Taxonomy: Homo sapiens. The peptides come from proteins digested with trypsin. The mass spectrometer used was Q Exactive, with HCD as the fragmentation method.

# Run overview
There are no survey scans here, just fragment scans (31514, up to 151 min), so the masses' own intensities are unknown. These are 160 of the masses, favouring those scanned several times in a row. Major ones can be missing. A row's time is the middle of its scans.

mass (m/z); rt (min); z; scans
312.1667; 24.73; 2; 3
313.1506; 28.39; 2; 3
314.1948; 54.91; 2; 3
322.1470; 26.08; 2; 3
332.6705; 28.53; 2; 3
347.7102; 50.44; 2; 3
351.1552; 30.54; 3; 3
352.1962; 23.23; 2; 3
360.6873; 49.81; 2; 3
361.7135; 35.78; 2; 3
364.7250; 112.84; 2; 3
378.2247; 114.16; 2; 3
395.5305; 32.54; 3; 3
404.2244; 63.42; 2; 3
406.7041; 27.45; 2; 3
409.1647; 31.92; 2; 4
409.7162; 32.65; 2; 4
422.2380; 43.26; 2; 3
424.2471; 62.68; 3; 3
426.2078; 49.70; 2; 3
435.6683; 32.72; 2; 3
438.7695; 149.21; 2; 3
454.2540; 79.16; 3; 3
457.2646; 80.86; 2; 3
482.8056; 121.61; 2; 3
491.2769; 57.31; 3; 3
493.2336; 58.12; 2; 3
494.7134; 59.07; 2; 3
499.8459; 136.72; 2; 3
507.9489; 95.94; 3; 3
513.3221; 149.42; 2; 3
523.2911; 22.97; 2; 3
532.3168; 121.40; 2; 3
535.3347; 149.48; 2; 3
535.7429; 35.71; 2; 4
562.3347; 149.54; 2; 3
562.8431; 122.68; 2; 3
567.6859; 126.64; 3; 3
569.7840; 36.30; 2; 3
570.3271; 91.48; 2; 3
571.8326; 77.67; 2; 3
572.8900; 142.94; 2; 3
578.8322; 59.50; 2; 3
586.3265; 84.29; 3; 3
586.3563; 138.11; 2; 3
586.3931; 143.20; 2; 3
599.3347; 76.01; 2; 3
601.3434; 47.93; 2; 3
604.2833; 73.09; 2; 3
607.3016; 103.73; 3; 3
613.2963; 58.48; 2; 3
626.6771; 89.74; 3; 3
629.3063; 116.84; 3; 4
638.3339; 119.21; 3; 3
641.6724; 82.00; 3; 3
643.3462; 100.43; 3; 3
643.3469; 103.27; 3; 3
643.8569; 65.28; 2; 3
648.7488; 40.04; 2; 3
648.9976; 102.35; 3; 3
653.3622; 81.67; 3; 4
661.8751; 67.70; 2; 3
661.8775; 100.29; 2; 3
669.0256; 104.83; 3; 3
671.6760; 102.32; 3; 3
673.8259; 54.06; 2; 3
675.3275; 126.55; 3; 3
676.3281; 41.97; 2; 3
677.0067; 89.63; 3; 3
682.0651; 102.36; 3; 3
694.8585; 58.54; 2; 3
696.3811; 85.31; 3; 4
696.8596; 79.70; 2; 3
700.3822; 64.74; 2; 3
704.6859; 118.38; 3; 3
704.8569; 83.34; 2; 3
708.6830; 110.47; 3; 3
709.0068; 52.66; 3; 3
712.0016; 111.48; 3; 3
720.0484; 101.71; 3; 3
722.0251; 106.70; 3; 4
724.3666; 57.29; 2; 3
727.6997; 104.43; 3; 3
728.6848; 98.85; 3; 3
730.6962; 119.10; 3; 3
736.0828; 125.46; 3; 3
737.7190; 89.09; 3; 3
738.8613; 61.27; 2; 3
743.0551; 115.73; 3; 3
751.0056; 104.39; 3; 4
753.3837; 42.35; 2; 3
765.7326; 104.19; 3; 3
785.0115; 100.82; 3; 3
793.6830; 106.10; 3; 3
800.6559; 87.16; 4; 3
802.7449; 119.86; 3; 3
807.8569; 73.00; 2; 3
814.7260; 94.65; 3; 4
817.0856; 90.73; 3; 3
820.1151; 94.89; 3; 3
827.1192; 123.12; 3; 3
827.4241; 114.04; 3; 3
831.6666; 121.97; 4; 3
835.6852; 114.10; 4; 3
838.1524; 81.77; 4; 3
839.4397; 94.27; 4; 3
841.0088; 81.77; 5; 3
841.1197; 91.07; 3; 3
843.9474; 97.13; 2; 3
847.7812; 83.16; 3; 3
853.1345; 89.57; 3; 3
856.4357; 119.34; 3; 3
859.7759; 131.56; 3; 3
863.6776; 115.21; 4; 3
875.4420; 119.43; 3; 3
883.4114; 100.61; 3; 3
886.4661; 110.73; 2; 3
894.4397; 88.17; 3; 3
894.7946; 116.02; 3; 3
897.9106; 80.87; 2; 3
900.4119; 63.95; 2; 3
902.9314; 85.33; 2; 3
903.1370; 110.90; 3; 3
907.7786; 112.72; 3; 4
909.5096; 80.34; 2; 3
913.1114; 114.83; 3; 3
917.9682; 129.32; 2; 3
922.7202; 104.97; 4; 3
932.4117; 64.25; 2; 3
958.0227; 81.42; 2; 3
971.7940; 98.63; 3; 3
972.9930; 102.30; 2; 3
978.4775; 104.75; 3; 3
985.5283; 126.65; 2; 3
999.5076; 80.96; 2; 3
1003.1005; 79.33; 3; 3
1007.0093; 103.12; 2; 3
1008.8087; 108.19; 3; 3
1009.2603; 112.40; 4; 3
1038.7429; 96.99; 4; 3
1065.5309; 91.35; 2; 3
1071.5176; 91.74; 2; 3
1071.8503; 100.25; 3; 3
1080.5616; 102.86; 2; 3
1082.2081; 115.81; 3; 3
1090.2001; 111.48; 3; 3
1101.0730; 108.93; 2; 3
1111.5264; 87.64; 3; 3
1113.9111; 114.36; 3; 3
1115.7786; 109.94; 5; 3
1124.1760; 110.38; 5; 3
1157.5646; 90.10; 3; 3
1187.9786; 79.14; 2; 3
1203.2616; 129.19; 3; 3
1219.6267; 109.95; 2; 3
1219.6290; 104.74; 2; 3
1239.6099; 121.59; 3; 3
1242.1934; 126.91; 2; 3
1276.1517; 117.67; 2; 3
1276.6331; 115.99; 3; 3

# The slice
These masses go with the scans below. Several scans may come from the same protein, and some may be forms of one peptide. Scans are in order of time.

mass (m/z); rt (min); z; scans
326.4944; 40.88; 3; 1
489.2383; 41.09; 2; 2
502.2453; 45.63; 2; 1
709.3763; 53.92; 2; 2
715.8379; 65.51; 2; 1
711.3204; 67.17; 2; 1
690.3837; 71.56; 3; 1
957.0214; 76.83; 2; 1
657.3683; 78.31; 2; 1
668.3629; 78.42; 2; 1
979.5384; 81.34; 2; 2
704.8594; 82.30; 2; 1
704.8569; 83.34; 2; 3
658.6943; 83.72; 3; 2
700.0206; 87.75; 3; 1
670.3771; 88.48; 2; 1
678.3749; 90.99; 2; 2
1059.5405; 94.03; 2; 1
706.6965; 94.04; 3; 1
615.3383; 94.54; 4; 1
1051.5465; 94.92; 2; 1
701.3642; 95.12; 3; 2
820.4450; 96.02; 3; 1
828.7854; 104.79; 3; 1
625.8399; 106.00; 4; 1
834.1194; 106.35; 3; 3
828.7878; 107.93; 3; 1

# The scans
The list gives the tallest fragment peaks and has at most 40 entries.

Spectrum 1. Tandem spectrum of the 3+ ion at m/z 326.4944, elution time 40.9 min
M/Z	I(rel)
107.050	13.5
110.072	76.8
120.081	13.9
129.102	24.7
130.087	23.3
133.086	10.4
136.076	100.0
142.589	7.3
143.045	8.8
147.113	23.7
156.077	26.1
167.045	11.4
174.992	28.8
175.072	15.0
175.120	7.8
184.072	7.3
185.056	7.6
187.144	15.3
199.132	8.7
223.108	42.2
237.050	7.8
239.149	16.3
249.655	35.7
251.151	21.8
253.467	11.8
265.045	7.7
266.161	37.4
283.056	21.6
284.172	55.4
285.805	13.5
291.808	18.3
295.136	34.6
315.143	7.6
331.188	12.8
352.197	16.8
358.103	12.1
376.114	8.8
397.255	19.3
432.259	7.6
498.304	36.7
Identified fragments: 147.113: y1+ | 284.172: y2+ | 142.589: y2++ | 397.255: y3+ | 199.132: y3++ | 498.304: y4+ | 249.655: y4++ | 331.188: y5++ | 129.102: y1-H2O+ | 130.087: y1-NH3+ | 266.161: y2-H2O+ | 251.151: LH internal | 352.197: TLH internal | 110.072: H immonium | 136.076: Y immonium
Rank 1: NDSYTLHK, 0.99
Source protein: 26S proteasome regulatory subunit 8 (PSMC5, P62195)

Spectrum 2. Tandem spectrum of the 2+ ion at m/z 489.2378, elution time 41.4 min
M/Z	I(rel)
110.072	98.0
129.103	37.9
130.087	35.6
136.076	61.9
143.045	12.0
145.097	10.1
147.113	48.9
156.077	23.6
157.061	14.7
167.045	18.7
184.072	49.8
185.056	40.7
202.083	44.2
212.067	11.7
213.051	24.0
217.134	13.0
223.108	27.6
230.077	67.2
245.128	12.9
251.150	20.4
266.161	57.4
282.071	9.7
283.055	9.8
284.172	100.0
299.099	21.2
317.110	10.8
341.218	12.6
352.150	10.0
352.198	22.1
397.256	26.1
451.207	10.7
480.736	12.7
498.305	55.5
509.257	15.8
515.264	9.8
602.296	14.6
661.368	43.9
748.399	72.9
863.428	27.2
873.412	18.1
Same neutral mass as scan 1, at another charge and at about the same time. Recurring here: that scan's y1+, y2+, y3+ and y4+.
Identified fragments: 147.113: y1+ | 284.172: y2+ | 397.256: y3+ | 498.305: y4+ | 661.368: y5+ | 748.399: y6+ | 863.428: y7+ | 230.077: b2+ | 317.110: b3+ | 129.103: y1-H2O+ | 130.087: y1-NH3+ | 266.161: y2-H2O+ | 212.067: b2-H2O+ | 213.051: b2-NH3+ | 299.099: b3-H2O+ | 202.083: a2+ | 251.150: LH internal | 352.150: SYT internal | 352.198: TLH internal | 515.264: YTLH internal | 110.072: H immonium | 136.076: Y immonium
Rank 1: NDSYTLHK, 0.99
Source protein: 26S proteasome regulatory subunit 8 (PSMC5, P62195)

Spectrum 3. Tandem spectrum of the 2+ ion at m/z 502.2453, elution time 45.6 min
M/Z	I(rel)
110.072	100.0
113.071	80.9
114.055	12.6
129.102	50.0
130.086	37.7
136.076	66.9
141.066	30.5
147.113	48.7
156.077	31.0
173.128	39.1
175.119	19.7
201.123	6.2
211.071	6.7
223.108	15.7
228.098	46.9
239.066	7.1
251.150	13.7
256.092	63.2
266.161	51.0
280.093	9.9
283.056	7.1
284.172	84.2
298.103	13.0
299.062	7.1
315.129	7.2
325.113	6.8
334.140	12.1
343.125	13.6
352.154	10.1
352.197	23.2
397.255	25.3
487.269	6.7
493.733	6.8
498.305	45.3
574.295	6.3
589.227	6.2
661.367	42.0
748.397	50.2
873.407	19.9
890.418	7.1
Against scan 1, the neutral mass is about 26.01 Da heavier. Shared peaks include scan 1's y1+, y2+, y3+ and y4+.
Identified fragments: 147.113: y1+ | 284.172: y2+ | 397.255: y3+ | 498.305: y4+ | 661.367: y5+ | 748.397: y6+ | 141.066: b1+ | 256.092: b2+ | 343.125: b3+ | 129.102: y1-H2O+ | 130.086: y1-NH3+ | 266.161: y2-H2O+ | 239.066: b2-NH3+ | 325.113: b3-H2O+ | 589.227: b5-H2O+ | 113.071: a1+ | 228.098: a2+ | 315.129: a3+ | 493.733: parent-NH3++ | 251.150: LH internal | 352.197: TLH internal | 110.072: H immonium | 136.076: Y immonium
Rank 1: [+26.0157]-NDSYTLHK, 0.90
Source protein: 26S proteasome regulatory subunit 8 (PSMC5, P62195)

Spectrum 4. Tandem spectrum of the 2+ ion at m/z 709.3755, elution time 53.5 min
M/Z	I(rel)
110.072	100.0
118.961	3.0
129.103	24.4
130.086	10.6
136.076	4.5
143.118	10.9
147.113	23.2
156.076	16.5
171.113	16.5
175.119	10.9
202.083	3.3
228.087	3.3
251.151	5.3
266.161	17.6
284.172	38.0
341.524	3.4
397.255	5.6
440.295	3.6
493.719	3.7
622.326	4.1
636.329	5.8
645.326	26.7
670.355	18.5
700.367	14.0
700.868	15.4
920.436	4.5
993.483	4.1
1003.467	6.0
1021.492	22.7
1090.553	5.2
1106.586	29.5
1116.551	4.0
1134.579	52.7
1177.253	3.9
Relative to scan 1, the neutral mass is about 440.28 Da heavier. The peaks in common include that scan's y1+, y2+ and y3+.
Identified fragments: 147.113: y1+ | 284.172: y2+ | 397.255: y3+ | 171.113: b2+ | 440.295: b4+ | 670.355: b6+ | 920.436: b8+ | 1021.492: b9+ | 1134.579: b10+ | 636.329: b11++ | 129.103: y1-H2O+ | 130.086: y1-NH3+ | 266.161: y2-H2O+ | 143.118: a2+ | 1106.586: a10+ | 700.367: parent-H2O++ | 700.868: parent-NH3++ | 251.151: LH internal | 110.072: H immonium | 136.076: Y immonium
Rank 1: VALRN[+0.9840]DSYTLHK, 0.95
Source protein: 26S proteasome regulatory subunit 8 (PSMC5, P62195)

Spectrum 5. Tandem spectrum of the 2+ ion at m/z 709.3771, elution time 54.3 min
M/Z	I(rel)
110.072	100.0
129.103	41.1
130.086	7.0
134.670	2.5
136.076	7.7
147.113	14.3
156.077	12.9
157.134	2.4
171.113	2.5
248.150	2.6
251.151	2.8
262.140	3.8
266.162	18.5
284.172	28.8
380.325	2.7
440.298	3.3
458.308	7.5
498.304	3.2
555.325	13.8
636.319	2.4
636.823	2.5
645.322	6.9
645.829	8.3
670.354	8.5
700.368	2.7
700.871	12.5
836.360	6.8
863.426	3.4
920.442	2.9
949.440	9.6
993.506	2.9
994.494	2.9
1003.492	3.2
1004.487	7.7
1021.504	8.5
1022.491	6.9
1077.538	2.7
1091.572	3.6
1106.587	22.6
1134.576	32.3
Same precursor as scan 4. Shared peaks include scan 4's b4+, b6+, b8+, b9+, b10+, b11++, y1+ and y2+.
Identified fragments: 147.113: y1+ | 284.172: y2+ | 498.304: y4+ | 863.426: y7+ | 171.113: b2+ | 440.298: b4+ | 555.325: b5+ | 670.354: b6+ | 920.442: b8+ | 1021.504: b9+ | 1134.576: b10+ | 636.319: b11++ | 129.103: y1-H2O+ | 130.086: y1-NH3+ | 266.162: y2-H2O+ | 1003.492: b9-H2O+ | 993.506: a9+ | 1106.587: a10+ | 700.368: parent-H2O++ | 700.871: parent-NH3++ | 251.151: LH internal | 110.072: H immonium | 136.076: Y immonium | 636.823: b11++ 13C
Rank 1: VALRN[+0.9840]DSYTLHK, 0.99
Source protein: 26S proteasome regulatory subunit 8 (PSMC5, P62195)

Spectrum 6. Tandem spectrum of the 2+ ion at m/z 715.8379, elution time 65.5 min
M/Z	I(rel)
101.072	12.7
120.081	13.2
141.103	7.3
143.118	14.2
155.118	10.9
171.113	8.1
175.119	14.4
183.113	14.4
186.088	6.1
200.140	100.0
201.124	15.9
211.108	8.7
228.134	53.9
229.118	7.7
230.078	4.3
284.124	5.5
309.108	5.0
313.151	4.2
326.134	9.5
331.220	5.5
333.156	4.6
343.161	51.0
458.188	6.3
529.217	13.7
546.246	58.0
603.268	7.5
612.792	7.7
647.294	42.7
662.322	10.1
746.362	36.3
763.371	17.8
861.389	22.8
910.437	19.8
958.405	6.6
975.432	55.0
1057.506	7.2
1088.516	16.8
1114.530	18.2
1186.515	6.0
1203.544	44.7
Identified fragments: 175.119: y1+ | 546.246: y4+ | 647.294: y5+ | 746.362: y6+ | 861.389: y7+ | 975.432: y8+ | 1088.516: y9+ | 1203.544: y10+ | 228.134: b2+ | 343.161: b3+ | 529.217: y4-NH3+ | 958.405: y8-NH3+ | 1186.515: y10-NH3+ | 211.108: b2-NH3+ | 326.134: b3-NH3+ | 200.140: a2+ | 183.113: VT-H2O internal | 201.124: VT internal | 229.118: ID internal | 230.078: ND internal | 313.151: TPN internal | 458.188: DIND internal
Rank 1: NIDINDVTPNC[+57.0215]R, 0.99
Source protein: 26S proteasome regulatory subunit 8 (PSMC5, P62195)

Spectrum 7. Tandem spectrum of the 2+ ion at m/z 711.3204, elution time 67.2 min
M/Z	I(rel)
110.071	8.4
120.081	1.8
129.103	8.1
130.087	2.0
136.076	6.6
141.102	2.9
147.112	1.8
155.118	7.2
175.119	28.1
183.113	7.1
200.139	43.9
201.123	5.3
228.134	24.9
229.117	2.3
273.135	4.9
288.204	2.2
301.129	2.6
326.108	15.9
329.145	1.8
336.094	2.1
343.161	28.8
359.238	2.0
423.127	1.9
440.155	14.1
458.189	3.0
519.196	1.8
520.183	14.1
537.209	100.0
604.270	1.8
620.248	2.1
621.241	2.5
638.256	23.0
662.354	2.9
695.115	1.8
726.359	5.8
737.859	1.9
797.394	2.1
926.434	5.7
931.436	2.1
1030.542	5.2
Compared with scan 6, the neutral mass is about 9.04 Da lighter. Recurring here: that scan's b2+, b3+ and y1+. Moved by the same mass: scan 6's y4+ to 537.209, y5+ to 638.256.
Identified fragments: 175.119: y1+ | 440.155: y3+ | 537.209: y4+ | 638.256: y5+ | 228.134: b2+ | 343.161: b3+ | 423.127: y3-NH3+ | 519.196: y4-H2O+ | 520.183: y4-NH3+ | 620.248: y5-H2O+ | 200.139: a2+ | 183.113: VT-H2O internal | 201.123: VT internal | 229.117: ID internal | 329.145: NDV internal | 458.189: DIND internal
Rank 1: NIDINDVTPNC[+47.9847]R, 0.90
Source protein: 26S proteasome regulatory subunit 8 (PSMC5, P62195)

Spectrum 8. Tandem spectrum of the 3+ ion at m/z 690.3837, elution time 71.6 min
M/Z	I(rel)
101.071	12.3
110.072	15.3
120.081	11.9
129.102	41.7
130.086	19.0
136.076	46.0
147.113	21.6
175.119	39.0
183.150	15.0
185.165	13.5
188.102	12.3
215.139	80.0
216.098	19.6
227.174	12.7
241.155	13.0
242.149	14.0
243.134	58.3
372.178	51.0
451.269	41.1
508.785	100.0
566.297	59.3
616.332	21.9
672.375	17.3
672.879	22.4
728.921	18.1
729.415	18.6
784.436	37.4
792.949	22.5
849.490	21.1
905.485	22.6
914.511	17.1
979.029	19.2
Identified fragments: 175.119: y1+ | 451.269: y7++ | 508.785: y8++ | 566.297: y9++ | 672.375: y11++ | 728.921: y12++ | 792.949: y13++ | 849.490: y14++ | 243.134: b2+ | 372.178: b3+ | 784.436: y13-NH3++ | 905.485: y15-NH3++ | 215.139: a2+ | 188.102: SQ-CO internal | 216.098: SQ internal | 227.174: LI internal | 242.149: LQ internal | 101.071: Q immonium | 672.879: y11++ 13C
Rank 1: IEELQLIVN[+0.9840]DKSQNLRR, 0.98
Source protein: 26S proteasome regulatory subunit 8 (PSMC5, P62195)

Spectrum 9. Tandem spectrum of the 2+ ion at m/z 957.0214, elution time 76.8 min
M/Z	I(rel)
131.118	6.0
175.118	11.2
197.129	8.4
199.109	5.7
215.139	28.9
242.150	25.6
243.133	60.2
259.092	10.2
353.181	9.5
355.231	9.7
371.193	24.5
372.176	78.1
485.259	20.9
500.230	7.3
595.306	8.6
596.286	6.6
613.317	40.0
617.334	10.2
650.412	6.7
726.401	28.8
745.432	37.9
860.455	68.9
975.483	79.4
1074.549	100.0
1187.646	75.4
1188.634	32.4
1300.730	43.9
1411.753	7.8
Compared with scan 8, this peptide measures about 156.10 Da lighter. Shared peaks include scan 8's b2+, b3+ and y1+.
Identified fragments: 175.118: y1+ | 617.334: y5+ | 745.432: y6+ | 860.455: y7+ | 975.483: y8+ | 1074.549: y9+ | 1300.730: y11+ | 243.133: b2+ | 372.176: b3+ | 485.259: b4+ | 613.317: b5+ | 726.401: b6+ | 1411.753: y12-NH3+ | 595.306: b5-H2O+ | 596.286: b5-NH3+ | 215.139: a2+ | 242.150: LQ internal | 259.092: EE internal | 353.181: ELQ-H2O internal | 355.231: LQL internal | 371.193: ELQ internal | 500.230: EELQ internal
Rank 1: IEELQLIVN[+0.9840]DKSQNLR, 0.99
Source protein: 26S proteasome regulatory subunit 8 (PSMC5, P62195)

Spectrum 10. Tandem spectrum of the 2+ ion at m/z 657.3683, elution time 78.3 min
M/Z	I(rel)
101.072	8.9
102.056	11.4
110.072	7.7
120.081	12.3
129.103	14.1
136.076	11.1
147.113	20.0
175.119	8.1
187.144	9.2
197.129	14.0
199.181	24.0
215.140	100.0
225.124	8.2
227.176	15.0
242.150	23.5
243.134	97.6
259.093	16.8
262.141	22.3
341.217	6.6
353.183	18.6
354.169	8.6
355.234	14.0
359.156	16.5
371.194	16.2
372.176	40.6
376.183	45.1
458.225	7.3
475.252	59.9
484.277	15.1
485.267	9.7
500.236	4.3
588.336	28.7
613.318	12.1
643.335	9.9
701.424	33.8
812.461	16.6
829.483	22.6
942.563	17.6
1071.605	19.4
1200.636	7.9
Compared with scan 9, the neutral mass is about 599.31 Da lighter. The peaks in common include that scan's b2+, b3+, b4+ and b5+. Moved by the same mass: scan 9's y8+ to 376.183 (y3+ here), y9+ to 475.252 (y4+ here), y11+ to 701.424 (y6+ here).
Identified fragments: 147.113: y1+ | 262.141: y2+ | 376.183: y3+ | 475.252: y4+ | 588.336: y5+ | 701.424: y6+ | 829.483: y7+ | 942.563: y8+ | 1071.605: y9+ | 1200.636: y10+ | 243.134: b2+ | 372.176: b3+ | 485.267: b4+ | 613.318: b5+ | 129.103: y1-H2O+ | 359.156: y3-NH3+ | 458.225: y4-NH3+ | 812.461: y7-NH3+ | 225.124: b2-H2O+ | 354.169: b3-H2O+ | 215.140: a2+ | 199.181: LI-CO internal | 227.176: LI internal | 242.150: LQ internal | 259.093: EE internal | 353.183: ELQ-H2O internal | 355.234: LQL internal | 371.194: ELQ internal | 484.277: ELQL internal | 500.236: EELQ internal | 101.072: Q immonium | 102.056: E immonium
Rank 1: IEELQLIVNDK, 0.99
Source protein: 26S proteasome regulatory subunit 8 (PSMC5, P62195)

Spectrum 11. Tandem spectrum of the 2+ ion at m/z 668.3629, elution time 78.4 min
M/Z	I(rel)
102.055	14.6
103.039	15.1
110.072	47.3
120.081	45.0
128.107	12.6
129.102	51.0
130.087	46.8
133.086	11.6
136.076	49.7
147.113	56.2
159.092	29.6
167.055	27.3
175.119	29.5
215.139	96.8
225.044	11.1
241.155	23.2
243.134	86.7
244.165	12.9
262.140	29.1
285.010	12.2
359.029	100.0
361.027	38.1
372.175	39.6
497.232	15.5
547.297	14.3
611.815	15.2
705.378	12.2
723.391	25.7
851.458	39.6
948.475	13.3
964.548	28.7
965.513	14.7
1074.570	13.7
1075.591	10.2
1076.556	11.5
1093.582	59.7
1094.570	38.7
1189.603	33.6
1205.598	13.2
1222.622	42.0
Identified fragments: nothing assigned
Rank 1: not identified

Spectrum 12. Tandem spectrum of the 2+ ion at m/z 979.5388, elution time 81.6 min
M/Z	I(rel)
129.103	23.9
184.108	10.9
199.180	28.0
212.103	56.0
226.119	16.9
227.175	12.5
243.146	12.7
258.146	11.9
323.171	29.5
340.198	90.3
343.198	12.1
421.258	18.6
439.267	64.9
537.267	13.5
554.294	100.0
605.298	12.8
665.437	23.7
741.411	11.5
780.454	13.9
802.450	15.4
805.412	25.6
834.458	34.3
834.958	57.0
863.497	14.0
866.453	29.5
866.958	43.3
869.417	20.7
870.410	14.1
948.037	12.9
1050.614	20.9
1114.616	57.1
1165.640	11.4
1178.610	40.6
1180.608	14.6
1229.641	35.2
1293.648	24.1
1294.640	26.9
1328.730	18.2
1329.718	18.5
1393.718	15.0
Identified fragments: 869.417: y7+ | 1178.610: y10+ | 1293.648: y11+ | 866.453: y15++ | 227.175: b2+ | 665.437: b6+ | 780.454: b7+ | 439.267: b8++ | 129.103: y1-H2O+ | 258.146: y2-H2O+ | 605.298: y5-CH4SO+ | 805.412: y7-CH4SO+ | 1114.616: y10-CH4SO+ | 1229.641: y11-CH4SO+ | 834.458: y15-CH4SO++ | 199.180: a2+ | 340.198: PNK internal | 343.198: KVD internal | 554.294: PNKVD internal | 834.958: y15-CH4SO++ 13C | 866.958: y15++ 13C | 1294.640: y11+ 13C
Rank 1: ILPNKVDPLVSLM[+15.9949]M[+15.9949]VEK, 0.90
Source protein: 26S proteasome regulatory subunit 8 (PSMC5, P62195)

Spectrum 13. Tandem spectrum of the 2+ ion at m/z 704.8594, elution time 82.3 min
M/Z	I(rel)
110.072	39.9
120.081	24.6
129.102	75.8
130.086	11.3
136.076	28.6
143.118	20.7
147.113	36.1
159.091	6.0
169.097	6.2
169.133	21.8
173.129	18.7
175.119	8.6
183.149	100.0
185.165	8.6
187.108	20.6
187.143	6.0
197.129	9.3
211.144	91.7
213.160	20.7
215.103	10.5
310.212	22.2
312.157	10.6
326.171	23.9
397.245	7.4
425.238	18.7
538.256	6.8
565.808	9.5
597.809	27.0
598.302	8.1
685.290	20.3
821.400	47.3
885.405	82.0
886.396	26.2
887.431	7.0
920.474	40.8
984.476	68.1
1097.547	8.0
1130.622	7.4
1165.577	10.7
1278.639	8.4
Identified fragments: 147.113: y1+ | 538.256: y4+ | 685.290: y5+ | 885.405: y7+ | 984.476: y8+ | 597.809: y10++ | 215.103: b2+ | 312.157: b3+ | 425.238: b4+ | 129.102: y1-H2O+ | 130.086: y1-NH3+ | 920.474: y8-CH4SO+ | 565.808: y10-CH4SO++ | 187.108: a2+ | 397.245: a4+ | 310.212: PLV internal | 326.171: DPL internal
Rank 1: VDPLVSLM[+15.9949]M[+31.9898]VEK, 0.90
Source protein: 26S proteasome regulatory subunit 8 (PSMC5, P62195)

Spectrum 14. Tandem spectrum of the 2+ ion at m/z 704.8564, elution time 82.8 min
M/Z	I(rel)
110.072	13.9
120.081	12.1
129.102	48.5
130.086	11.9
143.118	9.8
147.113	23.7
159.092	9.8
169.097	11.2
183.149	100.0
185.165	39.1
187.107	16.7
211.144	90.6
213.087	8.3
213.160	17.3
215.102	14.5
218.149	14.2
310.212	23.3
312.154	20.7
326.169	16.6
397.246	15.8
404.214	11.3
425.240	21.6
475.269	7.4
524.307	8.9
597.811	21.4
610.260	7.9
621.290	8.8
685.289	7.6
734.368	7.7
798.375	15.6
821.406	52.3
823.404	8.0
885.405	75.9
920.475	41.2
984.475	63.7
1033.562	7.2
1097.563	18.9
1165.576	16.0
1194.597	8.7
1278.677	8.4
Same precursor as scan 13. The peaks in common include that scan's b2+, b3+, b4+, y1+, y5+, y7+, y8+ and y10++.
Identified fragments: 147.113: y1+ | 685.289: y5+ | 798.375: y6+ | 885.405: y7+ | 984.475: y8+ | 1097.563: y9+ | 1194.597: y10+ | 597.811: y10++ | 215.102: b2+ | 312.154: b3+ | 425.240: b4+ | 524.307: b5+ | 129.102: y1-H2O+ | 130.086: y1-NH3+ | 621.290: y5-CH4SO+ | 821.406: y7-CH4SO+ | 920.475: y8-CH4SO+ | 1033.562: y9-CH4SO+ | 187.107: a2+ | 397.246: a4+ | 310.212: PLV internal | 326.169: DPL internal
Rank 1: VDPLVSLM[+15.9949]M[+31.9898]VEK, 0.90
Source protein: 26S proteasome regulatory subunit 8 (PSMC5, P62195)

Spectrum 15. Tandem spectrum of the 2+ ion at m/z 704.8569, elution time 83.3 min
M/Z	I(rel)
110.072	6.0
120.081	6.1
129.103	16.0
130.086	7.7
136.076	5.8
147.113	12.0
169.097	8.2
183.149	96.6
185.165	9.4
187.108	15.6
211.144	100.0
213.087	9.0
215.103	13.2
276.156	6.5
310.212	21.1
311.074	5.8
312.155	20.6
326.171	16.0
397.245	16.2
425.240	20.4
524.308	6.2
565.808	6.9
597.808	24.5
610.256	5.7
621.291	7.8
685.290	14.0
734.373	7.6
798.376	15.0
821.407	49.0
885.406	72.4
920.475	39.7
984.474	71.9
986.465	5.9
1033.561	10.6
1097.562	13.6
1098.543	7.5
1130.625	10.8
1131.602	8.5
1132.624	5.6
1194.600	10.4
The same precursor as scan 14. A modification may sit on another residue here, which would move the fragments between the two sites. Shared peaks include that scan's b5+, y1+, y5+, y6+, y7+, y8+, y9+ and y10++.
Identified fragments: 147.113: y1+ | 276.156: y2+ | 685.290: y5+ | 798.376: y6+ | 885.406: y7+ | 984.474: y8+ | 1097.562: y9+ | 597.808: y10++ | 215.103: b2+ | 312.155: b3+ | 425.240: b4+ | 524.308: b5+ | 129.103: y1-H2O+ | 130.086: y1-NH3+ | 621.291: y5-CH4SO+ | 734.373: y6-CH4SO+ | 821.407: y7-CH4SO+ | 920.475: y8-CH4SO+ | 1033.561: y9-CH4SO+ | 565.808: y10-CH4SO++ | 187.108: a2+ | 397.245: a4+ | 183.149: PL-CO internal | 211.144: PL internal | 213.087: DP internal | 310.212: PLV internal | 311.074: M[+31.9898]M[+15.9949] internal | 326.171: DPL internal
Rank 1: VDPLVSLM[+31.9898]M[+15.9949]VEK, 0.90
Source protein: 26S proteasome regulatory subunit 8 (PSMC5, P62195)

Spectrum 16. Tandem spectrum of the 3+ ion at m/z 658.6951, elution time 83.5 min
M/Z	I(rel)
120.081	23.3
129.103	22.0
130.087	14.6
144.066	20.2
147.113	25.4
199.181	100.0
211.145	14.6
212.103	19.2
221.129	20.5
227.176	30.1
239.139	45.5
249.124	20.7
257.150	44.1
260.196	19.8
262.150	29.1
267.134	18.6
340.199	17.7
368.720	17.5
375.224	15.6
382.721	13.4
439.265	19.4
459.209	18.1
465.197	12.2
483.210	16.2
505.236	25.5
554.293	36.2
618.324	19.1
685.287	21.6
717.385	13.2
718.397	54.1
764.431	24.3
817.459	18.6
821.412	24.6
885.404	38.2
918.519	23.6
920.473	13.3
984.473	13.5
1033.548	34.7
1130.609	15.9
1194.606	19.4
Relative to scan 12, this peptide measures about 16.00 Da heavier. Recurring here: that scan's b2+ and b8++. Shifted by that mass: scan 12's y7+ to 885.404, y10+ to 1194.606.
Identified fragments: 147.113: y1+ | 375.224: y3+ | 685.287: y5+ | 885.404: y7+ | 984.473: y8+ | 1194.606: y10+ | 227.176: b2+ | 439.265: b8++ | 129.103: y1-H2O+ | 130.087: y1-NH3+ | 821.412: y7-CH4SO+ | 920.473: y8-CH4SO+ | 1130.609: y10-CH4SO+ | 199.181: a2+ | 340.199: PNK internal | 554.293: PNKVD internal
Rank 1: ILPNKVDPLVSLM[+15.9949]M[+31.9898]VEK, 0.90
Source protein: 26S proteasome regulatory subunit 8 (PSMC5, P62195)

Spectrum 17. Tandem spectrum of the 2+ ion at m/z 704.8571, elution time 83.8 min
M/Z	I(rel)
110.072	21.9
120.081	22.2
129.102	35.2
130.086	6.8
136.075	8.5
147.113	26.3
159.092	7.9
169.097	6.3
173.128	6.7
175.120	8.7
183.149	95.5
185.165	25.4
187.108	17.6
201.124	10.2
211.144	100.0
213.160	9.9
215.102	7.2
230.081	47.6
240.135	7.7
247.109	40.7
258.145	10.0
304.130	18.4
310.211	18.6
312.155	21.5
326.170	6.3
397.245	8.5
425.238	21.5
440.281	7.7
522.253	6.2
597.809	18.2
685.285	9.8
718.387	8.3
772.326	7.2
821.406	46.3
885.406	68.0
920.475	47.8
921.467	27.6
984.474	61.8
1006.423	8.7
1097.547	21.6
The same precursor as scan 15. Recurring here: that scan's b3+, b4+, y1+, y5+, y7+, y8+, y9+ and y10++.
Identified fragments: 147.113: y1+ | 685.285: y5+ | 885.406: y7+ | 984.474: y8+ | 1097.547: y9+ | 597.809: y10++ | 215.102: b2+ | 312.155: b3+ | 425.238: b4+ | 129.102: y1-H2O+ | 130.086: y1-NH3+ | 258.145: y2-H2O+ | 821.406: y7-CH4SO+ | 920.475: y8-CH4SO+ | 187.108: a2+ | 397.245: a4+ | 310.211: PLV internal | 326.170: DPL internal
Rank 1: VDPLVSLM[+31.9898]M[+15.9949]VEK, 0.90
Source protein: 26S proteasome regulatory subunit 8 (PSMC5, P62195)

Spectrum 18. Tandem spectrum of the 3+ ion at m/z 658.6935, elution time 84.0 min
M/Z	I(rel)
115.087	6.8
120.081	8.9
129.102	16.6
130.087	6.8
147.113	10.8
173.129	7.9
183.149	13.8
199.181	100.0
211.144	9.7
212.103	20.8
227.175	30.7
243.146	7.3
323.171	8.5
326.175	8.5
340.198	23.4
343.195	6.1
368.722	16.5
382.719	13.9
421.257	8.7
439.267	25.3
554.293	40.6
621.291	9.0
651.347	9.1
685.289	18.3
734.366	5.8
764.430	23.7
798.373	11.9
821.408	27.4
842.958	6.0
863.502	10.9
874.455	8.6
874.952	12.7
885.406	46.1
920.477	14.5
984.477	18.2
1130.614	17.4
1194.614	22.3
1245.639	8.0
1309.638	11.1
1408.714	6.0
The same precursor as scan 16. Shared peaks include scan 16's b2+, y1+, y5+, y7+, y8+ and y10+.
Identified fragments: 147.113: y1+ | 685.289: y5+ | 798.373: y6+ | 885.406: y7+ | 984.477: y8+ | 1194.614: y10+ | 1309.638: y11+ | 1408.714: y12+ | 874.455: y15++ | 227.175: b2+ | 129.102: y1-H2O+ | 130.087: y1-NH3+ | 621.291: y5-CH4SO+ | 821.408: y7-CH4SO+ | 920.477: y8-CH4SO+ | 1130.614: y10-CH4SO+ | 1245.639: y11-CH4SO+ | 199.181: a2+ | 183.149: LP-CO internal | 211.144: LP internal | 212.103: PN internal | 243.146: NK internal | 340.198: PNK internal | 343.195: KVD internal | 439.267: PNKV internal | 554.293: PNKVD internal | 651.347: PNKVDP internal | 874.952: y15++ 13C
Rank 1: ILPNKVDPLVSLM[+15.9949]M[+31.9898]VEK, 0.90
Source protein: 26S proteasome regulatory subunit 8 (PSMC5, P62195)

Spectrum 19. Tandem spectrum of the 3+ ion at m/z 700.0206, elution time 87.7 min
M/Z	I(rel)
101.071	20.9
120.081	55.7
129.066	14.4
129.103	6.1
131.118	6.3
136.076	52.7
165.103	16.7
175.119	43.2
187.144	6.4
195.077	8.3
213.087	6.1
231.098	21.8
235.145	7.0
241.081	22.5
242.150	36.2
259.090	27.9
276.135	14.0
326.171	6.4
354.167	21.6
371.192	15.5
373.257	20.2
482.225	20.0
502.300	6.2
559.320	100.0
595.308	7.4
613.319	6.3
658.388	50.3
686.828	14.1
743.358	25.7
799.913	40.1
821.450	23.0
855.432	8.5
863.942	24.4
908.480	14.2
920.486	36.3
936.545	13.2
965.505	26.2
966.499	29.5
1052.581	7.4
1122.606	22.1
Identified fragments: 175.119: y1+ | 373.257: y3+ | 502.300: y4+ | 559.320: y5+ | 658.388: y6+ | 821.450: y7+ | 908.480: y8+ | 965.505: y9+ | 686.828: y12++ | 799.913: y14++ | 863.942: y15++ | 920.486: y16++ | 259.090: b2+ | 613.319: b5+ | 855.432: y15-NH3++ | 241.081: b2-H2O+ | 354.167: b3-H2O+ | 482.225: b4-H2O+ | 595.308: b5-H2O+ | 231.098: a2+ | 242.150: LQ internal | 371.192: ELQ internal | 101.071: Q immonium | 136.076: Y immonium
Rank 1: EELQLLQEQGSYVGEVVR, carrying a sodium ion in place of a proton (+21.982 Da) at an undetermined site, 0.90
Source protein: 26S proteasome regulatory subunit 8 (PSMC5, P62195)

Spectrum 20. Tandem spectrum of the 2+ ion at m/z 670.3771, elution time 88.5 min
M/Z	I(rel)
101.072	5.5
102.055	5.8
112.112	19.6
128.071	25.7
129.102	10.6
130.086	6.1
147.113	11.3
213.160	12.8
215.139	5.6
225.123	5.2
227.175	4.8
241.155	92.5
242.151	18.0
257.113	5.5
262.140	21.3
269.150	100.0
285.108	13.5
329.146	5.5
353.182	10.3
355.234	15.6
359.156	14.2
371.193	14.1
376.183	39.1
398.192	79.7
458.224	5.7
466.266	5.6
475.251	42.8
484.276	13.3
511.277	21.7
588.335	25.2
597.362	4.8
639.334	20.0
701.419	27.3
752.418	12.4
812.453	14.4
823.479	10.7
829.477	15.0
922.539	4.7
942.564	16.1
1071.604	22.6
Compared with scan 10, this peptide measures about 26.02 Da heavier. Shared peaks include scan 10's y2+, y3+, y4+, y5+, y6+, y7+, y8+ and y9+. Moved by the same mass: that scan's b2+ to 269.150, b3+ to 398.192, b4+ to 511.277, b5+ to 639.334.
Identified fragments: 147.113: y1+ | 262.140: y2+ | 376.183: y3+ | 475.251: y4+ | 588.335: y5+ | 701.419: y6+ | 829.477: y7+ | 942.564: y8+ | 1071.604: y9+ | 269.150: b2+ | 398.192: b3+ | 511.277: b4+ | 639.334: b5+ | 752.418: b6+ | 129.102: y1-H2O+ | 130.086: y1-NH3+ | 359.156: y3-NH3+ | 458.224: y4-NH3+ | 812.453: y7-NH3+ | 112.112: a1+ | 241.155: a2+ | 213.160: IV internal | 227.175: LI internal | 242.151: LQ internal | 329.146: VND internal | 353.182: ELQ-H2O internal | 355.234: LQL internal | 371.193: ELQ internal | 484.276: ELQL internal | 101.072: Q immonium | 102.055: E immonium
Rank 1: [+26.0157]-IEELQLIVNDK, 0.90
Source protein: 26S proteasome regulatory subunit 8 (PSMC5, P62195)

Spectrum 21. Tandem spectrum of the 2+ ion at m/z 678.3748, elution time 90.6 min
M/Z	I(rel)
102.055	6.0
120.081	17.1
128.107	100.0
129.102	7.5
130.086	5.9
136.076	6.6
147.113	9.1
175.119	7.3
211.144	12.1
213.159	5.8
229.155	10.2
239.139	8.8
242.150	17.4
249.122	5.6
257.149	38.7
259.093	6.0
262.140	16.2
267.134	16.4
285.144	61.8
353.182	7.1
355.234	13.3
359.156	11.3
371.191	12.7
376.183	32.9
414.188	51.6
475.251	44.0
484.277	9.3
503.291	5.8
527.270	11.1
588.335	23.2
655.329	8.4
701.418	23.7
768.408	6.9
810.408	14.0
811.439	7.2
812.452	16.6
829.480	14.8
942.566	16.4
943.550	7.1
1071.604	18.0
Relative to scan 10, this peptide measures about 42.01 Da heavier. Shared peaks include scan 10's y2+, y3+, y4+, y5+, y6+, y7+, y8+ and y9+. Shifted by that mass: scan 10's b2+ to 285.144, b3+ to 414.188, b4+ to 527.270, b5+ to 655.329.
Identified fragments: 147.113: y1+ | 262.140: y2+ | 376.183: y3+ | 475.251: y4+ | 588.335: y5+ | 701.418: y6+ | 829.480: y7+ | 942.566: y8+ | 1071.604: y9+ | 285.144: b2+ | 414.188: b3+ | 527.270: b4+ | 655.329: b5+ | 768.408: b6+ | 129.102: y1-H2O+ | 130.086: y1-NH3+ | 359.156: y3-NH3+ | 812.452: y7-NH3+ | 267.134: b2-H2O+ | 128.107: a1+ | 257.149: a2+ | 213.159: IV internal | 242.150: LQ internal | 259.093: EE internal | 353.182: ELQ-H2O internal | 355.234: LQL internal | 371.191: ELQ internal | 484.277: ELQL internal | 102.055: E immonium
Rank 1: [+42.0106]-IEELQLIVNDK, 0.85
Source protein: 26S proteasome regulatory subunit 8 (PSMC5, P62195)

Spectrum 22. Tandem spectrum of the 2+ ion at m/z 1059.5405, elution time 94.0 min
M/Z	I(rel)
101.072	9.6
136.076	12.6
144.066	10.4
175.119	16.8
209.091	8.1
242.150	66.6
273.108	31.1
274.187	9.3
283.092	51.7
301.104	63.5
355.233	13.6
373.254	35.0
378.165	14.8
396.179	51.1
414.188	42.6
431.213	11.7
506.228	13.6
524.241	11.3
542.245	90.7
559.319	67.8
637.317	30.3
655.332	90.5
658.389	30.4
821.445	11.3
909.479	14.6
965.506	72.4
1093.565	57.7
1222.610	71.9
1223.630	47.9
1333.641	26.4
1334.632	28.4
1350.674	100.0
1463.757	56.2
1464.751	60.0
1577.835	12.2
Against scan 19, the neutral mass is about 20.03 Da heavier. Shared peaks include scan 19's y1+, y3+, y5+, y6+, y7+ and y9+.
Identified fragments: 175.119: y1+ | 274.187: y2+ | 373.254: y3+ | 559.319: y5+ | 658.389: y6+ | 821.445: y7+ | 965.506: y9+ | 1093.565: y10+ | 1222.610: y11+ | 1350.674: y12+ | 1463.757: y13+ | 301.104: b2+ | 414.188: b3+ | 542.245: b4+ | 655.332: b5+ | 1333.641: y12-NH3+ | 283.092: b2-H2O+ | 396.179: b3-H2O+ | 524.241: b4-H2O+ | 637.317: b5-H2O+ | 144.066: a1+ | 273.108: a2+ | 242.150: LQ internal | 355.233: LQL internal | 101.072: Q immonium | 136.076: Y immonium | 1464.751: y13+ 13C
Rank 1: [+42.0106]-EELQLLQEQGSYVGEVVR, 0.80
Source protein: 26S proteasome regulatory subunit 8 (PSMC5, P62195), if the peptide is right

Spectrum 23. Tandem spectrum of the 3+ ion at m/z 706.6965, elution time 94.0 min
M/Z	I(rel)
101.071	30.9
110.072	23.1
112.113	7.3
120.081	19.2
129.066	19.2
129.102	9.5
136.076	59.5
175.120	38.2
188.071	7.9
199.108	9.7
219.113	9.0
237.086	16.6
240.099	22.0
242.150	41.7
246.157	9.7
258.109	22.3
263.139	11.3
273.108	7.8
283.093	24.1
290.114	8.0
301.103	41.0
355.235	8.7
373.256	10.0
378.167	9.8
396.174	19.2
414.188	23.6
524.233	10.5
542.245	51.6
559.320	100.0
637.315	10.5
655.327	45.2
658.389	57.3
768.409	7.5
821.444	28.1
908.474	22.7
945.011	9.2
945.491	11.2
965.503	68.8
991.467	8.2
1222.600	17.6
Relative to scan 19, this peptide measures about 20.03 Da heavier. Shared peaks include that scan's y1+, y3+, y5+, y6+, y7+, y8+ and y9+.
Identified fragments: 175.120: y1+ | 373.256: y3+ | 559.320: y5+ | 658.389: y6+ | 821.444: y7+ | 908.474: y8+ | 965.503: y9+ | 1222.600: y11+ | 301.103: b2+ | 414.188: b3+ | 542.245: b4+ | 655.327: b5+ | 768.409: b6+ | 283.093: b2-H2O+ | 396.174: b3-H2O+ | 524.233: b4-H2O+ | 637.315: b5-H2O+ | 273.108: a2+ | 240.099: QE-H2O internal | 242.150: LQ internal | 258.109: QE internal | 263.139: YV internal | 355.235: LQL internal | 101.071: Q immonium | 136.076: Y immonium
Rank 1: [+42.0106]-EELQLLQEQGSYVGEVVR, 0.85
Source protein: 26S proteasome regulatory subunit 8 (PSMC5, P62195)

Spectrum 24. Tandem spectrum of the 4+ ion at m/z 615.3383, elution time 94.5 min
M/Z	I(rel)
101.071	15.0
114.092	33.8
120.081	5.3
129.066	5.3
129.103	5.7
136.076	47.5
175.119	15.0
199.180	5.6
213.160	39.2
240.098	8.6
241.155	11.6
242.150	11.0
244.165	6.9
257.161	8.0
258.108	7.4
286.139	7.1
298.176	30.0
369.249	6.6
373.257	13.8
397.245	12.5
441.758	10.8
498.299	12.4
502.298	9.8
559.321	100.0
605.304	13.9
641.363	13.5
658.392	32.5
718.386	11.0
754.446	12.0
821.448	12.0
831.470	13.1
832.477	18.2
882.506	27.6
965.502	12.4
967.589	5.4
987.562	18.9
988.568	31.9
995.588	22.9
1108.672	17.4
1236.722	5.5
Compared with scan 23, this peptide measures about 340.26 Da heavier. The peaks in common include scan 23's y1+, y3+, y5+, y6+, y7+ and y9+. Shifted by that mass: scan 23's b2+ to 641.363 (b5+ here), b3+ to 754.446 (b6+ here), b4+ to 882.506 (b7+ here), b5+ to 995.588 (b8+ here), b6+ to 1108.672 (b9+ here).
Identified fragments: 175.119: y1+ | 373.257: y3+ | 502.298: y4+ | 559.321: y5+ | 658.392: y6+ | 821.448: y7+ | 965.502: y9+ | 641.363: b5+ | 754.446: b6+ | 882.506: b7+ | 441.758: b7++ | 995.588: b8+ | 498.299: b8++ | 1108.672: b9+ | 1236.722: b10+ | 257.161: y2-NH3+ | 199.180: a2+ | 967.589: a8+ | 240.098: QE-H2O internal | 242.150: LQ internal | 258.108: QE internal | 286.139: VGE internal | 101.071: Q immonium | 136.076: Y immonium
Rank 1: LLREELQLLQEQGSYVGEVVR, 0.99
Source protein: 26S proteasome regulatory subunit 8 (PSMC5, P62195)

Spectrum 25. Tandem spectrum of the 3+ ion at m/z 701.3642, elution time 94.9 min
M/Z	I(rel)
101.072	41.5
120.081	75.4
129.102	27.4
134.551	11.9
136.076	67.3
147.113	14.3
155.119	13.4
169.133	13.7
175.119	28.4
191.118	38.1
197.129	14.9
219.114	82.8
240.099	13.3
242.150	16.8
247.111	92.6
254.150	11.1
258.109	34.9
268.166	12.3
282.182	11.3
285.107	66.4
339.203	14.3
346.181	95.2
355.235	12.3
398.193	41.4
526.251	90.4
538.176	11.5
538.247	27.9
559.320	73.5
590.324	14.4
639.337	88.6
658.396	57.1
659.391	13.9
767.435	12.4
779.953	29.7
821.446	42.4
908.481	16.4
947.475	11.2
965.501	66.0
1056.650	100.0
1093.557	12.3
Relative to scan 19, this peptide measures about 4.03 Da heavier. Recurring here: that scan's y1+, y5+, y6+, y7+, y8+ and y9+.
Identified fragments: 175.119: y1+ | 559.320: y5+ | 658.396: y6+ | 821.446: y7+ | 908.481: y8+ | 965.501: y9+ | 1093.557: y10+ | 285.107: b2+ | 398.193: b3+ | 526.251: b4+ | 639.337: b5+ | 240.099: QE-H2O internal | 242.150: LQ internal | 258.109: QE internal | 355.235: LQL internal | 101.072: Q immonium | 136.076: Y immonium
Rank 1: [+26.0157]-EELQLLQEQGSYVGEVVR, 0.90
Source protein: 26S proteasome regulatory subunit 8 (PSMC5, P62195)

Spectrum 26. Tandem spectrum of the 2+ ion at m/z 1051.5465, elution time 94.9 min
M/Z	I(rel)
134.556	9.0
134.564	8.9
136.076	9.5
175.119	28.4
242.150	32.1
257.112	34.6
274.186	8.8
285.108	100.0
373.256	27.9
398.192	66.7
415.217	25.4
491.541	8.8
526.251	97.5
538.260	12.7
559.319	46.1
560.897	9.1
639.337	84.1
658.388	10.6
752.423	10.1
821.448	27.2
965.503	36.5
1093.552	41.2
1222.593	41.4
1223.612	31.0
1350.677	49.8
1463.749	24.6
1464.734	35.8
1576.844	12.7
The same neutral mass as scan 25, at another charge and at about the same time. Recurring here: scan 25's b4+, b5+, y1+, y5+, y6+, y7+, y9+ and y10+.
Identified fragments: 175.119: y1+ | 274.186: y2+ | 373.256: y3+ | 559.319: y5+ | 658.388: y6+ | 821.448: y7+ | 965.503: y9+ | 1093.552: y10+ | 1350.677: y12+ | 1463.749: y13+ | 1576.844: y14+ | 285.108: b2+ | 398.192: b3+ | 526.251: b4+ | 639.337: b5+ | 752.423: b6+ | 257.112: a2+ | 242.150: LQ internal | 136.076: Y immonium
Rank 1: [+26.0157]-EELQLLQEQGSYVGEVVR, 0.90
Source protein: 26S proteasome regulatory subunit 8 (PSMC5, P62195)

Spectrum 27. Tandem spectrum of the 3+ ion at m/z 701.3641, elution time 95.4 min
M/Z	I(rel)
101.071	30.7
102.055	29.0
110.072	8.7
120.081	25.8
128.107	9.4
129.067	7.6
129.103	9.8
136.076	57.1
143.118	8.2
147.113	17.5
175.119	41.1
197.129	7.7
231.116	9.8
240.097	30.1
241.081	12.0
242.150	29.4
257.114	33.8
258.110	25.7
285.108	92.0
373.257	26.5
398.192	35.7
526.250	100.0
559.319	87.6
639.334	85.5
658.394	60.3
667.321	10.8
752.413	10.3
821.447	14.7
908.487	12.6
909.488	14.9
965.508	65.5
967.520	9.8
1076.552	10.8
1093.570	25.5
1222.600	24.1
The same precursor as scan 25. The peaks in common include that scan's b5+, y1+, y5+, y6+, y7+, y8+, y9+ and y10+.
Identified fragments: 175.119: y1+ | 373.257: y3+ | 559.319: y5+ | 658.394: y6+ | 821.447: y7+ | 908.487: y8+ | 965.508: y9+ | 1093.570: y10+ | 1222.600: y11+ | 909.488: y16++ | 285.108: b2+ | 398.192: b3+ | 526.250: b4+ | 639.334: b5+ | 752.413: b6+ | 1076.552: y10-NH3+ | 667.321: y12-NH3++ | 257.114: a2+ | 240.097: QE-H2O internal | 242.150: LQ internal | 258.110: QE internal | 101.071: Q immonium | 102.055: E immonium | 136.076: Y immonium
Rank 1: [+26.0157]-EELQLLQEQGSYVGEVVR, 0.90
Source protein: 26S proteasome regulatory subunit 8 (PSMC5, P62195)

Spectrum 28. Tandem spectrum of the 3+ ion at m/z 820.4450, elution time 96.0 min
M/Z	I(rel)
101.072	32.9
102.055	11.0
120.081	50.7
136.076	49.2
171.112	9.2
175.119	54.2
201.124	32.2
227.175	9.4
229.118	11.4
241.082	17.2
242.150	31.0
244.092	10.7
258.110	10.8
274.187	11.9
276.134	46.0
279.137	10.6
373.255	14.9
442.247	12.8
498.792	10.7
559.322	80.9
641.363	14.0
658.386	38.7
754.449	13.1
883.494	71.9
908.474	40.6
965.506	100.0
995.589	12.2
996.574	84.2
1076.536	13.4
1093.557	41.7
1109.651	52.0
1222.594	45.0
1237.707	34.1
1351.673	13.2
Relative to scan 24, the neutral mass is about 0.99 Da heavier. The peaks in common include that scan's b5+, b6+, y1+, y3+, y5+, y6+ and y9+. Moved by the same mass, divided by the ion's charge: that scan's b7+ to 883.494, b7++ to 442.247, b8+ to 996.574, b8++ to 498.792, b9+ to 1109.651.
Identified fragments: 175.119: y1+ | 274.187: y2+ | 373.255: y3+ | 559.322: y5+ | 658.386: y6+ | 908.474: y8+ | 965.506: y9+ | 1093.557: y10+ | 1222.594: y11+ | 227.175: b2+ | 641.363: b5+ | 754.449: b6+ | 883.494: b7+ | 442.247: b7++ | 996.574: b8+ | 498.792: b8++ | 1109.651: b9+ | 1237.707: b10+ | 1076.536: y10-NH3+ | 201.124: EV-CO internal | 229.118: EV internal | 242.150: LQ internal | 258.110: QE internal | 101.072: Q immonium | 102.055: E immonium | 136.076: Y immonium
Rank 1: LLREELQ[+0.9840]LLQEQGSYVGEVVR, 0.99
Source protein: 26S proteasome regulatory subunit 8 (PSMC5, P62195)

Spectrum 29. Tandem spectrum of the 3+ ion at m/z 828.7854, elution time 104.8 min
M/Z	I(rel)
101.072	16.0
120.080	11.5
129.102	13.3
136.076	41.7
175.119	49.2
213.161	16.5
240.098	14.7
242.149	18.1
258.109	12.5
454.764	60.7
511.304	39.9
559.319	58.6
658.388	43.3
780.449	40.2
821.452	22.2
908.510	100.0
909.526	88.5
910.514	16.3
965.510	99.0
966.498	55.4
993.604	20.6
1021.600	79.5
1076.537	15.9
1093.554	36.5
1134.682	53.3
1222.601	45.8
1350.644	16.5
Compared with scan 24, this peptide measures about 26.01 Da heavier. Shared peaks include that scan's y1+, y5+, y6+, y7+ and y9+. Moved by the same mass, divided by the ion's charge: scan 24's b6+ to 780.449, b7+ to 908.510, b7++ to 454.764, b8+ to 1021.600, b8++ to 511.304.
Identified fragments: 175.119: y1+ | 559.319: y5+ | 658.388: y6+ | 821.452: y7+ | 965.510: y9+ | 1093.554: y10+ | 1222.601: y11+ | 1350.644: y12+ | 780.449: b6+ | 908.510: b7+ | 454.764: b7++ | 1021.600: b8+ | 511.304: b8++ | 1134.682: b9+ | 1076.537: y10-NH3+ | 993.604: a8+ | 240.098: QE-H2O internal | 242.149: LQ internal | 258.109: QE internal | 101.072: Q immonium | 136.076: Y immonium
Rank 1: [+26.0157]-LLREELQLLQEQGSYVGEVVR, 0.80
Source protein: 26S proteasome regulatory subunit 8 (PSMC5, P62195), if the peptide is right

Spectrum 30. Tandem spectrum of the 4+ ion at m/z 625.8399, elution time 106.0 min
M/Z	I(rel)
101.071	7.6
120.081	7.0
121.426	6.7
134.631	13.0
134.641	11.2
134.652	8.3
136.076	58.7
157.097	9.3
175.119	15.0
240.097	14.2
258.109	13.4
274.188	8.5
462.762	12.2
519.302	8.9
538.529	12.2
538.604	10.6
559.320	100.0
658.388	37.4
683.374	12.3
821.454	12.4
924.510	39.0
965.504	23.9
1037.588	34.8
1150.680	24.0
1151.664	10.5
Relative to scan 24, the neutral mass is about 42.01 Da heavier. The peaks in common include that scan's y1+, y5+, y6+, y7+ and y9+. Shifted by that mass, divided by the ion's charge: that scan's b5+ to 683.374, b7+ to 924.510, b7++ to 462.762, b8+ to 1037.588, b8++ to 519.302.
Identified fragments: 175.119: y1+ | 274.188: y2+ | 559.320: y5+ | 658.388: y6+ | 821.454: y7+ | 965.504: y9+ | 683.374: b5+ | 924.510: b7+ | 462.762: b7++ | 1037.588: b8+ | 519.302: b8++ | 1150.680: b9+ | 157.097: VG internal | 240.097: QE-H2O internal | 258.109: QE internal | 101.071: Q immonium | 136.076: Y immonium
Rank 1: [+42.0106]-LLREELQLLQEQGSYVGEVVR, 0.70
Source protein: 26S proteasome regulatory subunit 8 (PSMC5, P62195), if the peptide is right

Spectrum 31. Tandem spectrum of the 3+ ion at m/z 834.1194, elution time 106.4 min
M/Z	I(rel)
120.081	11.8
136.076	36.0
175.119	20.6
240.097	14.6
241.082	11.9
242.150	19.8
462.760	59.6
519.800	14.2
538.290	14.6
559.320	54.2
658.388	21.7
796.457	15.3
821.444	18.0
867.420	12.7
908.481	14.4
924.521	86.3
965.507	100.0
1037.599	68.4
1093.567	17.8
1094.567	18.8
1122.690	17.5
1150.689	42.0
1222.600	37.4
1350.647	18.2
Compared with scan 24, the neutral mass is about 42.01 Da heavier. Shared peaks include that scan's y1+, y5+, y6+, y7+ and y9+. Moved by the same mass, divided by the ion's charge: that scan's b6+ to 796.457, b7+ to 924.521, b7++ to 462.760, b8+ to 1037.599, b9+ to 1150.689.
Identified fragments: 175.119: y1+ | 559.320: y5+ | 658.388: y6+ | 821.444: y7+ | 908.481: y8+ | 965.507: y9+ | 1093.567: y10+ | 1222.600: y11+ | 1350.647: y12+ | 796.457: b6+ | 924.521: b7+ | 462.760: b7++ | 1037.599: b8+ | 1150.689: b9+ | 538.290: y10-H2O++ | 1122.690: a9+ | 242.150: LQ internal | 136.076: Y immonium | 1094.567: y10+ 13C
Rank 1: [+42.0106]-LLREELQLLQEQGSYVGEVVR, 0.75
Source protein: 26S proteasome regulatory subunit 8 (PSMC5, P62195), if the peptide is right

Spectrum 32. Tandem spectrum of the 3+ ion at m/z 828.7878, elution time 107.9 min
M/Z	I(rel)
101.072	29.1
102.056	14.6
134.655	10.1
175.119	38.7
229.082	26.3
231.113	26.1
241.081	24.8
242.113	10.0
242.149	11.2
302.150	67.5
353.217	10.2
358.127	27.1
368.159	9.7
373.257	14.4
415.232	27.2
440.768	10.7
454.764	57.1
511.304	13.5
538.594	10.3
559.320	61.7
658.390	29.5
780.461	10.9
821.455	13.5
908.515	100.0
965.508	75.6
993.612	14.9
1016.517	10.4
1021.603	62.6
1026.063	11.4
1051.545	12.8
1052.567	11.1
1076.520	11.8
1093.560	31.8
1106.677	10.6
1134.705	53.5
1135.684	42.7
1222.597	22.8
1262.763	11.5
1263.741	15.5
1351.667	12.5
Against scan 24, the neutral mass is about 26.02 Da heavier. The peaks in common include scan 24's y1+, y3+, y5+, y6+, y7+ and y9+. Moved by the same mass, divided by the ion's charge: that scan's b6+ to 780.461, b7+ to 908.515, b7++ to 454.764, b8+ to 1021.603, b8++ to 511.304.
Identified fragments: 175.119: y1+ | 373.257: y3+ | 559.320: y5+ | 658.390: y6+ | 821.455: y7+ | 965.508: y9+ | 1093.560: y10+ | 1222.597: y11+ | 780.461: b6+ | 908.515: b7+ | 454.764: b7++ | 1021.603: b8+ | 511.304: b8++ | 1134.705: b9+ | 1262.763: b10+ | 1076.520: y10-NH3+ | 993.612: a8+ | 242.149: LQ internal | 101.072: Q immonium | 102.056: E immonium
Rank 1: [+26.0157]-LLREELQLLQEQGSYVGEVVR, 0.60
Source protein: 26S proteasome regulatory subunit 8 (PSMC5, P62195), if the peptide is right

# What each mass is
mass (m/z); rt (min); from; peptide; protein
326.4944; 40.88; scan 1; NDSYTLHK; PSMC5
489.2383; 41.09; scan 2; NDSYTLHK; PSMC5
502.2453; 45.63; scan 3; [+26.0157]-NDSYTLHK; PSMC5
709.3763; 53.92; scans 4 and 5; VALRN[+0.9840]DSYTLHK; PSMC5
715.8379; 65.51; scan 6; NIDINDVTPNC[+57.0215]R; PSMC5
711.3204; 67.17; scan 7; NIDINDVTPNC[+47.9847]R; PSMC5
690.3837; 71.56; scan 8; IEELQLIVN[+0.9840]DKSQNLRR; PSMC5
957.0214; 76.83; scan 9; IEELQLIVN[+0.9840]DKSQNLR; PSMC5
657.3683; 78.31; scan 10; IEELQLIVNDK; PSMC5
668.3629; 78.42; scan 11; not assigned; -
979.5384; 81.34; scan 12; ILPNKVDPLVSLM[+15.9949]M[+15.9949]VEK; PSMC5
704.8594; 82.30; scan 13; VDPLVSLM[+15.9949]M[+31.9898]VEK; PSMC5
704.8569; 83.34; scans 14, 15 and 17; VDPLVSLM[+31.9898]M[+15.9949]VEK; PSMC5
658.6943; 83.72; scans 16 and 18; ILPNKVDPLVSLM[+15.9949]M[+31.9898]VEK; PSMC5
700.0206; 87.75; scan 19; EELQLLQEQGSYVGEVVR and a sodium ion in place of a proton (+21.982 Da), position not fixed by the fragments; PSMC5
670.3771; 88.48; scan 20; [+26.0157]-IEELQLIVNDK; PSMC5
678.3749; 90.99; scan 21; [+42.0106]-IEELQLIVNDK; PSMC5
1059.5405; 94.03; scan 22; [+42.0106]-EELQLLQEQGSYVGEVVR (uncertain); PSMC5, if the peptide is right
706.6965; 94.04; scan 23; [+42.0106]-EELQLLQEQGSYVGEVVR; PSMC5
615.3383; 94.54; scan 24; LLREELQLLQEQGSYVGEVVR; PSMC5
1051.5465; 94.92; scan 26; [+26.0157]-EELQLLQEQGSYVGEVVR; PSMC5
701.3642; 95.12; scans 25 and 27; [+26.0157]-EELQLLQEQGSYVGEVVR; PSMC5
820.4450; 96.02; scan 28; LLREELQ[+0.9840]LLQEQGSYVGEVVR; PSMC5
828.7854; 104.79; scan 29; [+26.0157]-LLREELQLLQEQGSYVGEVVR (uncertain); PSMC5, if the peptide is right
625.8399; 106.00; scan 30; [+42.0106]-LLREELQLLQEQGSYVGEVVR (uncertain); PSMC5, if the peptide is right
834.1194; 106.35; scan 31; [+42.0106]-LLREELQLLQEQGSYVGEVVR (uncertain); PSMC5, if the peptide is right
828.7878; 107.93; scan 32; [+26.0157]-LLREELQLLQEQGSYVGEVVR (uncertain); PSMC5, if the peptide is right

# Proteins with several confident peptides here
- Scans 1, 2, 3, 4, 5, 6, 7, 8, 9, 10, 12, 13, 14, 15, 16, 17, 18, 19, 20, 21, 23, 24, 25, 26, 27 and 28: 10 peptides of 26S proteasome regulatory subunit 8 (PSMC5, P62195). These scans cover residues 28-44, 58-78 and 102-142 of its 406 residues. Scans 22, 29, 30, 31 and 32 may belong here too.